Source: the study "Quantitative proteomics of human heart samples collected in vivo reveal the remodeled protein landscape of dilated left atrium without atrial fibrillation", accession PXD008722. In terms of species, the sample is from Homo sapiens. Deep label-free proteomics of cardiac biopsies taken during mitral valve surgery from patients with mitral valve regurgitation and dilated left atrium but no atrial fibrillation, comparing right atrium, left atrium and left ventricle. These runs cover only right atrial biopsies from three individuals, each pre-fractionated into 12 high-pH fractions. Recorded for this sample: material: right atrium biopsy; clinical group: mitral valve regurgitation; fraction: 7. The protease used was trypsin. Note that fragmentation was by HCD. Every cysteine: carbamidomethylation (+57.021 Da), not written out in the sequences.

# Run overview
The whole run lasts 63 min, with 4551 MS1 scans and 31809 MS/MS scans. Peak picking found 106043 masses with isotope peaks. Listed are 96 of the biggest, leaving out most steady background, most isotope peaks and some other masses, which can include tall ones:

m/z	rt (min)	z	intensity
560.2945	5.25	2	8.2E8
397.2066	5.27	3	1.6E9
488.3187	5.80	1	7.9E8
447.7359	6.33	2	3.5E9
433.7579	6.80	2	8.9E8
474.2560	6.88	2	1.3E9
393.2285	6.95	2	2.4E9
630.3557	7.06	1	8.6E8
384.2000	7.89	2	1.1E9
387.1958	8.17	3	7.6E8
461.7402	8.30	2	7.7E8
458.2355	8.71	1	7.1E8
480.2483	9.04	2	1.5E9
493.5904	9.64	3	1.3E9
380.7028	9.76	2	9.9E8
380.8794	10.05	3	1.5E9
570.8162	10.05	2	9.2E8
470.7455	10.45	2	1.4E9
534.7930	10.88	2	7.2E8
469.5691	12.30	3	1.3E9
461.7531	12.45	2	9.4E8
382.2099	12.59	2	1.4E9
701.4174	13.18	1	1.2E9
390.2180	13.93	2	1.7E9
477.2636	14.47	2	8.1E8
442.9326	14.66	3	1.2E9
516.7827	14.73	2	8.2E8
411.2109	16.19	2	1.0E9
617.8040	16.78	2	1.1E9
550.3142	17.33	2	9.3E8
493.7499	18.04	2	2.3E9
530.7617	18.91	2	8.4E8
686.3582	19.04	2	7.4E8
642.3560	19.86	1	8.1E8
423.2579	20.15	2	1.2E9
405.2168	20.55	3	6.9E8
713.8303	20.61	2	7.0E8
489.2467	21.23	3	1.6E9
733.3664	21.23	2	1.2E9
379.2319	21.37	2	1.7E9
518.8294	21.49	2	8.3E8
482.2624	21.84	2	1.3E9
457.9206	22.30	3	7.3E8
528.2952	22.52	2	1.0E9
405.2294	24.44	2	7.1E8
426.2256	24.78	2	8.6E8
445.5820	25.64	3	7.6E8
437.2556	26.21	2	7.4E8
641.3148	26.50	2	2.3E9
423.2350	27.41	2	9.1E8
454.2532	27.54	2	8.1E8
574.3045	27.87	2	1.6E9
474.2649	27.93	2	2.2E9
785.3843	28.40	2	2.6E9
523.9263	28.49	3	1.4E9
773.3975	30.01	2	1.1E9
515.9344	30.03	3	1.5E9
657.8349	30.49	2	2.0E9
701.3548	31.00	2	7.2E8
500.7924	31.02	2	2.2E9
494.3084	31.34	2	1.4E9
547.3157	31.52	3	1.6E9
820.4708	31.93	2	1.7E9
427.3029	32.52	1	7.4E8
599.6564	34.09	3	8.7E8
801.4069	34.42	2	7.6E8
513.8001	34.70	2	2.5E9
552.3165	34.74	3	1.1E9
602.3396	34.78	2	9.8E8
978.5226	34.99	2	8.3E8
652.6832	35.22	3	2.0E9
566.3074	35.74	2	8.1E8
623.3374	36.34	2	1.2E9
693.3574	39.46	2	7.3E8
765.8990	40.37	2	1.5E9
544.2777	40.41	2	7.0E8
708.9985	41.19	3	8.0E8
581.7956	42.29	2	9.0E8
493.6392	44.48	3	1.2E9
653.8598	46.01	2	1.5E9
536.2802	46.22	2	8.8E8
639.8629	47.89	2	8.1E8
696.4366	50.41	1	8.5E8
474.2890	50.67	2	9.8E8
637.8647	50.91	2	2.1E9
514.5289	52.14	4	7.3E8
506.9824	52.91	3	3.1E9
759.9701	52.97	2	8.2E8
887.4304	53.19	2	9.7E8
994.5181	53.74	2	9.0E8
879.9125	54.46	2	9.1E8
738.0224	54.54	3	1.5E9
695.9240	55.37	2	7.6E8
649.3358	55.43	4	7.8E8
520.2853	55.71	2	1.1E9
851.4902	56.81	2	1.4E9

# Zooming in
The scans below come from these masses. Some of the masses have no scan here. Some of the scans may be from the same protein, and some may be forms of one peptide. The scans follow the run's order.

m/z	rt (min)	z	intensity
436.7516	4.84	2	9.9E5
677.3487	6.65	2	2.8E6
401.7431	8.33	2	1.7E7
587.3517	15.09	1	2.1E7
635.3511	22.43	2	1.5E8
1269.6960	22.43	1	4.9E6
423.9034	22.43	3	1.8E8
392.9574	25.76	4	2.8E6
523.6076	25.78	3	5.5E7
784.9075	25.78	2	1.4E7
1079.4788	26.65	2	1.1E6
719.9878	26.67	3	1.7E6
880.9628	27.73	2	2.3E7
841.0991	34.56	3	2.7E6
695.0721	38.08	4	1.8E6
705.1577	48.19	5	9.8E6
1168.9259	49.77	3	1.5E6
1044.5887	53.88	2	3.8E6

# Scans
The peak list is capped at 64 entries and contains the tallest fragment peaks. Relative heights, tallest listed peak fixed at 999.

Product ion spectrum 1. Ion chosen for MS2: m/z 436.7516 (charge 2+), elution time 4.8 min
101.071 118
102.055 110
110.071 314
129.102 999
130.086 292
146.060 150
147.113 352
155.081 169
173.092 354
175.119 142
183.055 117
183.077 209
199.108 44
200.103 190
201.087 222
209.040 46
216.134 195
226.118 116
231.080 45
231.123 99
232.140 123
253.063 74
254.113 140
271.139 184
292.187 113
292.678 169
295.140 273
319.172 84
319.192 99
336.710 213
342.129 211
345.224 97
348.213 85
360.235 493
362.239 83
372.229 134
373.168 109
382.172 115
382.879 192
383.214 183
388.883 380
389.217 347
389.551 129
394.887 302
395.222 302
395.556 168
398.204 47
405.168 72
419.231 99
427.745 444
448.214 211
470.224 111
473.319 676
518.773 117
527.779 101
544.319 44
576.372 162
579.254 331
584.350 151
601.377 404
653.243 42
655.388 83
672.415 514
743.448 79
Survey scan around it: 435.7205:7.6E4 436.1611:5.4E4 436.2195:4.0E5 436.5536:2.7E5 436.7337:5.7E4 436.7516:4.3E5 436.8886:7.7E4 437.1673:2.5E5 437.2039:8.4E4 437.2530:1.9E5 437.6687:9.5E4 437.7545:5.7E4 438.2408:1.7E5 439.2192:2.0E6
Matched peaks:
129.102	y1-H2O
473.319	y4
672.415	y6
360.235	y3
427.745	parent-H2O++
601.377	y5
173.092	a2
147.113	y1
130.086	y1-NH3
201.087	b2
336.710	y6++
183.077	b2-H2O
200.103	internal AQ
271.139	internal AAQ
292.678	y5-NH3++
584.350	y5-NH3
254.113	b3-H2O
372.229	y7++
101.071	immonium Q
382.172	b4-H2O
102.055	a1
655.388	y6-NH3
743.448	y7
Candidate sequences:
1. EAAQLGRK [confident, 99%]
Protein: Thioredoxin reductase 2, mitochondrial (TXNRD2, Q9NNW7)

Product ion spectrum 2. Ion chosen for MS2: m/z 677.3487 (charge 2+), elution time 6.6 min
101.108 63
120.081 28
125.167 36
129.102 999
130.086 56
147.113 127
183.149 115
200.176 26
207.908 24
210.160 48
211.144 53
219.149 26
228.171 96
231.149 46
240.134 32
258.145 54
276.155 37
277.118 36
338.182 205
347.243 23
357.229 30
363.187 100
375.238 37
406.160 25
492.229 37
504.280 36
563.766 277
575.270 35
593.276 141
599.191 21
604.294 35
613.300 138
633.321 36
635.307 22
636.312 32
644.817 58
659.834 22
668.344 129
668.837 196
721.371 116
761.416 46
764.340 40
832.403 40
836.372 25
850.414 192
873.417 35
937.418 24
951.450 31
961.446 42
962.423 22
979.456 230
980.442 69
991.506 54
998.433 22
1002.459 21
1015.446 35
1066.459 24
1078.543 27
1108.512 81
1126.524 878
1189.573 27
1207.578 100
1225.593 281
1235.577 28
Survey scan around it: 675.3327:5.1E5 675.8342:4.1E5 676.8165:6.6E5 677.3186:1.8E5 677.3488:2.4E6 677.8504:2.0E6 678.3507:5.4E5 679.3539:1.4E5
Matched peaks:
129.102	y1-H2O
1126.524	y9
1225.593	y10
563.766	y9++
979.456	y8
668.837	parent-NH3++
850.414	y7
593.276	y5
613.300	y10++
668.344	parent-H2O++
147.113	y1
721.371	y6
1207.578	b10
363.187	y3
228.171	b2
1108.512	y9-H2O
101.108	a1
130.086	y1-NH3
991.506	b8
258.145	y2-H2O
211.144	b2-NH3
210.160	b2-H2O
761.416	b6
961.446	y8-H2O
832.403	y7-H2O
276.155	y2
492.229	y4
375.238	b3
277.118	internal FE
633.321	b5
504.280	b4
575.270	y5-H2O
604.294	b10++
357.229	b3-H2O
120.081	immonium F
1078.543	b9
1189.573	b10-H2O
200.176	a2
406.160	internal FEE
347.243	a3
962.423	y8-NH3
Candidate sequences:
1. KVFEEKTESEK [confident, 99%]
Protein: Mitochondrial transcription rescue factor 1 (MTRES1, Q9P0P8)

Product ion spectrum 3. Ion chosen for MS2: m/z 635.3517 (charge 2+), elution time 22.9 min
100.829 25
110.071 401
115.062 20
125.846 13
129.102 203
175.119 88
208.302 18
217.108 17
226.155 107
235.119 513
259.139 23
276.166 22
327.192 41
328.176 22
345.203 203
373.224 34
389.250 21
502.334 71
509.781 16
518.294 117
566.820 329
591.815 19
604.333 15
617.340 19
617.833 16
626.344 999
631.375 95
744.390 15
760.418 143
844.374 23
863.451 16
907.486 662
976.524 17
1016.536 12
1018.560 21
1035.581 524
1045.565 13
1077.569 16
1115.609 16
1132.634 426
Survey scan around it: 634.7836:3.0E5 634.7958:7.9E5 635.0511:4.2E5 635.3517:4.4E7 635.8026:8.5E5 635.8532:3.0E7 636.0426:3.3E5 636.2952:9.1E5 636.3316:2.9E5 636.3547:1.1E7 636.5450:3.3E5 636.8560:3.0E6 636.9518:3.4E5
Matched peaks:
626.344	parent-H2O++
907.486	y7
1035.581	y8
235.119	b2
1132.634	y9
110.071	immonium H
566.820	y9++
345.203	b3-H2O
760.418	y6
518.294	y8++
226.155	internal PK
631.375	y5
175.119	y1
502.334	y4
373.224	internal PKF
259.139	y2-NH3
276.166	y2
1018.560	y8-NH3
389.250	y3
976.524	b8-H2O
217.108	b2-H2O
509.781	y8-NH3++
1077.569	b9-H2O
1115.609	y9-NH3
744.390	internal PKFEEI
Candidate sequences:
1. HPKFEEILTR [confident, 99%]
Protein: Creatine kinase M-type (CKM, P06732)

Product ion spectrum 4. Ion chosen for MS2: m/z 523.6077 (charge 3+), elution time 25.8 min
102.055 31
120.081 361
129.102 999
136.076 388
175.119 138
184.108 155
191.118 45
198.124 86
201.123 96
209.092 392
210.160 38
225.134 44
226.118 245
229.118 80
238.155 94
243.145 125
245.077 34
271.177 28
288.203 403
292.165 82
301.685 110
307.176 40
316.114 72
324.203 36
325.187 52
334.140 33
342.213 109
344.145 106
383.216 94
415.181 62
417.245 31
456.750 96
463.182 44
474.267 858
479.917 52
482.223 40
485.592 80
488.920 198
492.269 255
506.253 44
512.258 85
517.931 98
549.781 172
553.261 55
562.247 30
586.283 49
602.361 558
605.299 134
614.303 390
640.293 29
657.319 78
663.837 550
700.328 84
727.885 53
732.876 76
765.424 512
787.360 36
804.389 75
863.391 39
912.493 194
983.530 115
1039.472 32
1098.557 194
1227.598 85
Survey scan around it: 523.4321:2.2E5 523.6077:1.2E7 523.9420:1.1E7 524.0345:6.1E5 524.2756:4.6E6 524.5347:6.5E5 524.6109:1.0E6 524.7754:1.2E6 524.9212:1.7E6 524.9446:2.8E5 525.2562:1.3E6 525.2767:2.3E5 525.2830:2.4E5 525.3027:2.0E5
Matched peaks:
474.267	y4
602.361	y5
663.837	y11++
765.424	y6
288.203	y2
614.303	y10++
136.076	immonium Y
120.081	immonium F
492.269	y8++
226.118	b2-NH3
912.493	y7
1098.557	y9
549.781	y9++
175.119	y1
605.299	y10-H2O++
243.145	b2
983.530	y8
301.685	y5++
342.213	b3
344.145	internal VED
517.931	parent-NH3+++
201.123	internal VE-CO
456.750	y7++
383.216	y6++
1227.598	y10
292.165	internal YK
485.592	y12+++
229.118	internal VE
657.319	b6
804.389	b7
316.114	internal EDA
415.181	internal VEDA
727.885	y12++
325.187	b3-NH3
586.283	b5
463.182	internal EDAF
225.134	b2-H2O
324.203	b3-H2O
787.360	b7-NH3
245.077	internal ED
334.140	internal DAF
417.245	y3
102.055	immonium E
640.293	b6-NH3
271.177	y2-NH3
Candidate sequences:
1. NKVEDAFYKGELR [confident, 99%]
Protein: Mitochondrial transcription rescue factor 1 (MTRES1, Q9P0P8)

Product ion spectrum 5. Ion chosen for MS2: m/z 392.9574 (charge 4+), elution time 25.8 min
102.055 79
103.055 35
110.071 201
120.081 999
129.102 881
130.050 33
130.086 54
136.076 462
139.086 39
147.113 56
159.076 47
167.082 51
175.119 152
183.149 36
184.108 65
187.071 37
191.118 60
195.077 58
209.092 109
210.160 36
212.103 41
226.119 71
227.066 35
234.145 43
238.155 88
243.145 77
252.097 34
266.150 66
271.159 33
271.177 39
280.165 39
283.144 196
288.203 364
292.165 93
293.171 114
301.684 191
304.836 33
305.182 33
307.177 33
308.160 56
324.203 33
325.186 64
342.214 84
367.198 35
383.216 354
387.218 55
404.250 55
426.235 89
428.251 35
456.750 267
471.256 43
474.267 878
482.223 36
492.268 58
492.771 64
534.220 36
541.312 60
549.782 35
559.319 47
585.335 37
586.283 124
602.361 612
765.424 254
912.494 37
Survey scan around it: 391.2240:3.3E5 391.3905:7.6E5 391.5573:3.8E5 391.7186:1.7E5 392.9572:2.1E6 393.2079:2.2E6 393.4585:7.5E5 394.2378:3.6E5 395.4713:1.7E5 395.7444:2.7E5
The same neutral mass as scan 4, at another charge and at about the same time. Recurring here: scan 4's y5, y5++, y6, y6++, y7, y7++, y8++ and y9++.
Matched peaks:
120.081	immonium F
474.267	y4
602.361	y5
136.076	immonium Y
288.203	y2
383.216	y6++
456.750	y7++
765.424	y6
301.684	y5++
175.119	y1
586.283	b5
293.171	y5-NH3++
292.165	internal YK
342.214	b3
102.055	immonium E
243.145	b2
226.119	b2-NH3
492.771	y8++ isotope
325.186	b3-NH3
492.268	y8++
159.076	internal DA-CO
471.256	b4
271.177	y2-NH3
585.335	y5-NH3
912.494	y7
187.071	internal DA
549.782	y9++
428.251	internal KGEL
324.203	b3-H2O
304.836	y7+++
Candidate sequences:
1. NKVEDAFYKGELR [confident, 98%]
Protein: Mitochondrial transcription rescue factor 1 (MTRES1, Q9P0P8)

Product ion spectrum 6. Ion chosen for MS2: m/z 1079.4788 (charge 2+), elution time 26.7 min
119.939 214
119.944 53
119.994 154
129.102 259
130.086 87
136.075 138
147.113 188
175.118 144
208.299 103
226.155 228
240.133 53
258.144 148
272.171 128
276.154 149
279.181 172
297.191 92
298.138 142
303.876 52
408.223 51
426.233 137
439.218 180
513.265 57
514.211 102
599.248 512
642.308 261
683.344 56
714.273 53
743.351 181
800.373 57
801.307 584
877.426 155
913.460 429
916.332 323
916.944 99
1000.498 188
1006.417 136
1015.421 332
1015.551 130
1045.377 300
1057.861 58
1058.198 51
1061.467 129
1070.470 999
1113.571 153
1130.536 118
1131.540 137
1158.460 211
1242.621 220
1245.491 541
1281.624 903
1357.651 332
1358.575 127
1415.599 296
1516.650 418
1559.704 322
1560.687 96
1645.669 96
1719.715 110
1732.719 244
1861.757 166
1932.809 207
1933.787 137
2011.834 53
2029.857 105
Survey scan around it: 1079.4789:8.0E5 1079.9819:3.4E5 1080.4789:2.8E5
Matched peaks:
1070.470	parent-H2O++
801.307	y6
1245.491	y10
599.248	y4
913.460	b9
1516.650	y13
1015.421	y18++
1357.651	b13
916.332	y7
1559.704	b15
1045.377	y8
1415.599	y12
642.308	b6
129.102	y1-H2O
1732.719	y15
226.155	b2
1242.621	b12
1158.460	y9
1932.809	y17
1000.498	b10
147.113	y1
743.351	b7
439.218	y3
279.181	b3-H2O
1861.757	y16
1113.571	b11
276.154	y2
258.144	y2-H2O
298.138	internal PAE
136.075	immonium Y
426.233	b4
1006.417	b18++
1358.575	y11
1719.715	b16
2029.857	y18
514.211	internal PAESE
1645.669	y14
297.191	b3
130.086	y1-NH3
800.373	b8
513.265	b5
2011.834	b18
714.273	y5
408.223	b4-H2O
Candidate sequences:
1. KPAESETGLSLEDSDCYEK [confident, 99%]
Protein: RNA-binding protein 20 (RBM20, Q5T481)

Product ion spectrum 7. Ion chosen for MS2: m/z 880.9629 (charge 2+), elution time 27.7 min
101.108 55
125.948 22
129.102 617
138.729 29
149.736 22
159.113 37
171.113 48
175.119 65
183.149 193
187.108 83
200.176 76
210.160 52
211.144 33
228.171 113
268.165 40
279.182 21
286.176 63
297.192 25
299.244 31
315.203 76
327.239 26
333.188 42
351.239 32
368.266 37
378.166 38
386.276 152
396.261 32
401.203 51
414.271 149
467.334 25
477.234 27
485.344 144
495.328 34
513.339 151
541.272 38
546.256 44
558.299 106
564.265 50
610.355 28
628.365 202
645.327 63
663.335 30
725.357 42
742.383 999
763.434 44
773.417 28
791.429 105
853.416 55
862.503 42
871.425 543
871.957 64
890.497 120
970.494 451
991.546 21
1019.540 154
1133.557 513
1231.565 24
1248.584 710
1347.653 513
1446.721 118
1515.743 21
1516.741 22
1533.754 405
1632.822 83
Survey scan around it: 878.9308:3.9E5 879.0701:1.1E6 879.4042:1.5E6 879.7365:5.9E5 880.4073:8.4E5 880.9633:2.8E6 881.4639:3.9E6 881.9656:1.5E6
Matched peaks: -
Candidate sequences: unidentified

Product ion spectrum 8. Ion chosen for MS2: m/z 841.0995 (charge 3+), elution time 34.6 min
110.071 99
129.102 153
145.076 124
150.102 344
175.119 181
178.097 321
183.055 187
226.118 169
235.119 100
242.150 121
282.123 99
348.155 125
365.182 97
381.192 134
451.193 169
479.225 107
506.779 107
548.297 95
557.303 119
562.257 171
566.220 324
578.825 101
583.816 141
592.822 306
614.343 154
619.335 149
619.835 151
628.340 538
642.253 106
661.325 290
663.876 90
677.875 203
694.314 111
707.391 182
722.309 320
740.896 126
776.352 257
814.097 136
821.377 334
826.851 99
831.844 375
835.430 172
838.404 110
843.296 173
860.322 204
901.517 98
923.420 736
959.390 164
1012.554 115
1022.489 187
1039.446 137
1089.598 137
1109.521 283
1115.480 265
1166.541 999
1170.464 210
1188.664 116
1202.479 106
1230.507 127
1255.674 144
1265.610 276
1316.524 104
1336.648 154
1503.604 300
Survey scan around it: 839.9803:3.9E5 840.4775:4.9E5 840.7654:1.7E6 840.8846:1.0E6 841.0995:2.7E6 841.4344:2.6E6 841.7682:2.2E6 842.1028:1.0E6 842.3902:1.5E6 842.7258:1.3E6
Matched peaks:
1166.541	y11
923.420	y8
628.340	b13++
592.822	b12++
661.325	y6
1109.521	y10
1265.610	y12
776.352	y7
677.875	b14++
1022.489	y9
175.119	y1
562.257	y5
1336.648	y13
619.835	b13-H2O++ isotope
619.335	b13-H2O++
1255.674	b13
583.816	b12-H2O++
740.896	b16-H2O++
242.150	b2
557.303	b11++
1012.554	b10
506.779	b10++
548.297	b11-H2O++
Candidate sequences:
1. LQKRGTGGVDTAAVGSVFDVSNADR selected as M+1 [confident, 99%]
Protein: Creatine kinase M-type (CKM, P06732)

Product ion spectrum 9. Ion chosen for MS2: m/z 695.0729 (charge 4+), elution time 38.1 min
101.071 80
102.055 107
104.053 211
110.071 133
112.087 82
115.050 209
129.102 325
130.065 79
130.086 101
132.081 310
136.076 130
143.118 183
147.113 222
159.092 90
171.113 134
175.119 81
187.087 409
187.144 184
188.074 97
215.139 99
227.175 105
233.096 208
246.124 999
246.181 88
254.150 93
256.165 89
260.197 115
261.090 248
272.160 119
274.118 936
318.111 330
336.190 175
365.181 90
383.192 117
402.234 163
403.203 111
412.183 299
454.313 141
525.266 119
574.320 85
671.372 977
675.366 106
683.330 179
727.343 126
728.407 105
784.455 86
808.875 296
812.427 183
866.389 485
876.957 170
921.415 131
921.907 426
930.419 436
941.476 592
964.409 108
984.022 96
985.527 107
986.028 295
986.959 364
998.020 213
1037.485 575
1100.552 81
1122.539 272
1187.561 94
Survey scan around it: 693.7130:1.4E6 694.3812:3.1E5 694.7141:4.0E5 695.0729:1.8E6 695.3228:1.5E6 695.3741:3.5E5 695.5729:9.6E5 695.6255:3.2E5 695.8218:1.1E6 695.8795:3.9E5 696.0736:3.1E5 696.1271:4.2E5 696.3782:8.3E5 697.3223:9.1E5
Matched peaks:
246.124	a2
274.118	b2
1037.485	y17++
866.389	y14++
930.419	y15++
921.907	y15-NH3++
986.959	y16++
318.111	internal MEG
129.102	y1-H2O
808.875	y13++
1122.539	y19++
261.090	internal ME
147.113	y1
104.053	immonium M
233.096	internal ME-CO
187.144	internal LT-CO
143.118	internal GL-CO
812.427	y7
171.113	internal GL
110.071	immonium H
921.415	y15-H2O++
136.076	immonium Y
727.343	y12++
272.160	y5-H2O++
102.055	immonium E
675.366	y6
130.086	y1-NH3
215.139	internal LT
159.092	immonium W
246.181	y2
1100.552	y9
101.071	immonium Q
Candidate sequences:
1. SWMEGLTLQDYSEHCKHNESVVK [confident, 99%]
Protein: 26S proteasome non-ATPase regulatory subunit 14 (PSMD14, O00487)

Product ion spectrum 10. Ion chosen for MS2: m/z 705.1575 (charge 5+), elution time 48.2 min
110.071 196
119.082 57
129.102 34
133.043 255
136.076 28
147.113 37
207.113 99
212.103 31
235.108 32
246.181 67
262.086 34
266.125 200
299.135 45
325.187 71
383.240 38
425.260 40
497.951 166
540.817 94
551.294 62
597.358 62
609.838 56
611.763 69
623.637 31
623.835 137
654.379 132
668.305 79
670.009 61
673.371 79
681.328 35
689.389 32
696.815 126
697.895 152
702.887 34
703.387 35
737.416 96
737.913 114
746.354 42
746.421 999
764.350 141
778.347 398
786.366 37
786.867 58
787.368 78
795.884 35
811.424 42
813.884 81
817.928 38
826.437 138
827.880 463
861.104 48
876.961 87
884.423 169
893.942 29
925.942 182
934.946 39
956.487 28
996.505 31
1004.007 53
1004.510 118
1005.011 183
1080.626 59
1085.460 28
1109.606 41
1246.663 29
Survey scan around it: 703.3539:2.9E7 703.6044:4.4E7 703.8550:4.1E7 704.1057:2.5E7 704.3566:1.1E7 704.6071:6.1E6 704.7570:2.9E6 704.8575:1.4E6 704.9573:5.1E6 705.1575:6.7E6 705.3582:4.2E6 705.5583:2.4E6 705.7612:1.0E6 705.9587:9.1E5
Matched peaks:
746.421	y15++
827.880	b14++
778.347	b13++
133.043	immonium C(cam)
266.125	b3
110.071	immonium H
925.942	b16-H2O++
884.423	b15++
497.951	y15+++
697.895	y14++
826.437	y16++
654.379	y13++
696.815	b12++
737.913	y15-NH3++
737.416	y15-H2O++
540.817	y11++
876.961	y17++
668.305	b11++
611.763	b10++
246.181	y2
597.358	y12++
551.294	y16+++
1080.626	y11
299.135	internal PSN
934.946	b16++
383.240	y3
817.928	y16-NH3++
147.113	y1
129.102	y1-H2O
262.086	internal TC
689.389	y14-NH3++
623.637	b16+++
136.076	immonium Y
1085.460	b9
Candidate sequences:
1. AGHPFM(+15.99)WNQHLGYVLTCPSNLGTGLRGGVHVK selected as M+2 [likely, 75%]
2. AGHPFMW(+15.99)NQHLGYVLTCPSNLGTGLRGGVHVK selected as M+2 [unlikely, 20%]
Protein: Creatine kinase M-type (CKM, P06732)

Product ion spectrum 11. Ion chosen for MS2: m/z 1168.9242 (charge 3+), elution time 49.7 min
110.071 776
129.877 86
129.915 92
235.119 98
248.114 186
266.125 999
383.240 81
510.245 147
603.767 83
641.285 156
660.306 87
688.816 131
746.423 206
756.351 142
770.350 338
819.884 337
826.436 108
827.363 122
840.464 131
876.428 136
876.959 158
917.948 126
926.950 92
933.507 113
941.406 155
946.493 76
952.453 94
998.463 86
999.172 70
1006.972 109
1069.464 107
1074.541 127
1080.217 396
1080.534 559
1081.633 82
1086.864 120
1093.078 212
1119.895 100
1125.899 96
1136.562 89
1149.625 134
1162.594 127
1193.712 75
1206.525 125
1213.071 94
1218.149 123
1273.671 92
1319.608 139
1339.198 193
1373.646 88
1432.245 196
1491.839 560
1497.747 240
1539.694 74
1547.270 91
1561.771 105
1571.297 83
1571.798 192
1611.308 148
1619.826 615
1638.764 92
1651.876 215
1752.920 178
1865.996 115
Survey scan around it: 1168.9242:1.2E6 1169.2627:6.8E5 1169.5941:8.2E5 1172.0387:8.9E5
Matched peaks:
266.125	b3
110.071	immonium H
1619.826	y29++
1491.839	y15
1080.217	y29+++
770.350	b13++
819.884	b14++
1497.747	y27++
1651.876	y16
1093.078	y21++
746.423	y15++
1432.245	y26++
1339.198	y25++
1571.798	y28++ isotope
248.114	b3-H2O
1752.920	y17
876.959	y17++
641.285	b6
941.406	b8
1611.308	y29-NH3++
510.245	b5
1319.608	b11
876.428	b15++
1149.625	y22++
688.816	b12++
1162.594	parent-H2O+++
917.948	b16-H2O++
1206.525	b10
1218.149	y23++
827.363	b7
1865.996	y18
933.507	y18++
1006.972	b17++
826.436	y16++
1069.464	b9
235.119	internal HP
1125.899	y30+++
926.950	b16++
1273.671	y24-NH3++
1638.764	b14
660.306	b11++
998.463	b17-NH3++
1571.297	y28++
603.767	b10++
383.240	y3
1193.712	y12
1539.694	b13
Candidate sequences:
1. AGHPFMWNQHLGYVLTCPSNLGTGLRGGVHVK selected as M+1 [confident, 99%]
Protein: Creatine kinase M-type (CKM, P06732)

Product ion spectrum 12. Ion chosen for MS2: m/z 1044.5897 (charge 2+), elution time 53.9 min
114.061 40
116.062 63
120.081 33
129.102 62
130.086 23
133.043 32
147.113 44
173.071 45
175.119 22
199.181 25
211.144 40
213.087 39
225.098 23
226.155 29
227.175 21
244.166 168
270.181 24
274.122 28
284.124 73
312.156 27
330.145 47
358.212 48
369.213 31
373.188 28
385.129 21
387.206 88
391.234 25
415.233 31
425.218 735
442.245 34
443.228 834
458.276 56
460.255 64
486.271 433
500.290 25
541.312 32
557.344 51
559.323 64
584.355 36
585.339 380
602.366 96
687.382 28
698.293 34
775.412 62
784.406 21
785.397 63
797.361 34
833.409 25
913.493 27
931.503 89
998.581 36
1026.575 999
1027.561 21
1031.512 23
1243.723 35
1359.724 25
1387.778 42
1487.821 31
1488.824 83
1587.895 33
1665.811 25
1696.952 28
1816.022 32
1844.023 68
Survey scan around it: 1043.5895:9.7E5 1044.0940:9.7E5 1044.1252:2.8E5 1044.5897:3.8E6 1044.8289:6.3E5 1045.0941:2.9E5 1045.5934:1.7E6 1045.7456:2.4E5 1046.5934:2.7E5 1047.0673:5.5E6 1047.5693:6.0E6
Matched peaks:
244.166	y2
387.206	b3
1488.824	y14 isotope
129.102	y1-H2O
147.113	y1
120.081	immonium F
133.043	immonium C(cam)
1487.821	y14
226.155	y2-H2O
913.493	b17-NH3++
391.234	y3
199.181	a2
500.290	b4
130.086	y1-NH3
227.175	b2
Candidate sequences:
1. LICLVTGSPSIRDVIAFPK selected as M+2 [possible, 60%]
Protein: Aspartate--tRNA ligase, mitochondrial (DARS2, Q6PI48), if the peptide is right

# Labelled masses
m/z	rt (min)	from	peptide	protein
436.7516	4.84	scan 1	EAAQLGRK	TXNRD2
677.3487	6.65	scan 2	KVFEEKTESEK	MTRES1
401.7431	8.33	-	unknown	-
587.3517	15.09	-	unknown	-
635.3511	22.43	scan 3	HPKFEEILTR	CKM
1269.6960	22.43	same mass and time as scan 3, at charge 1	HPKFEEILTR	CKM
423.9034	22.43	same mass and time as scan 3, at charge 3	HPKFEEILTR	CKM
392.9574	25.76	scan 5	NKVEDAFYKGELR	MTRES1
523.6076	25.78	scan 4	NKVEDAFYKGELR	MTRES1
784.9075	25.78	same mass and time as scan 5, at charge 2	NKVEDAFYKGELR	MTRES1
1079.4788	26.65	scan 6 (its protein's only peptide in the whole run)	KPAESETGLSLEDSDCYEK	RBM20 (rests on one peptide)
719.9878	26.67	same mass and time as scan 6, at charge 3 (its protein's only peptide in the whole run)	KPAESETGLSLEDSDCYEK	RBM20 (rests on one peptide)
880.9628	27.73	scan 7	unknown	-
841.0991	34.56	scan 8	LQKRGTGGVDTAAVGSVFDVSNADR selected as M+1	CKM
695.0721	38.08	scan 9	SWMEGLTLQDYSEHCKHNESVVK	PSMD14
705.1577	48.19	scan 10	AGHPFM(+15.99)WNQHLGYVLTCPSNLGTGLRGGVHVK selected as M+2 (site uncertain)	CKM
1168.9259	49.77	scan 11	AGHPFMWNQHLGYVLTCPSNLGTGLRGGVHVK selected as M+1	CKM
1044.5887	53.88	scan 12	LICLVTGSPSIRDVIAFPK selected as M+2 (uncertain)	DARS2, if the peptide is right

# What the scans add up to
- Scans 2, 4 and 5: 2 peptides of Mitochondrial transcription rescue factor 1 (MTRES1, Q9P0P8). These scans cover residues 157-169 and 210-220 of its 240 residues.
- Scans 3, 8, 10 and 11: 3 peptides of Creatine kinase M-type (CKM, P06732). These scans cover residues 267-298, 305-314 and 317-341 of its 381 residues.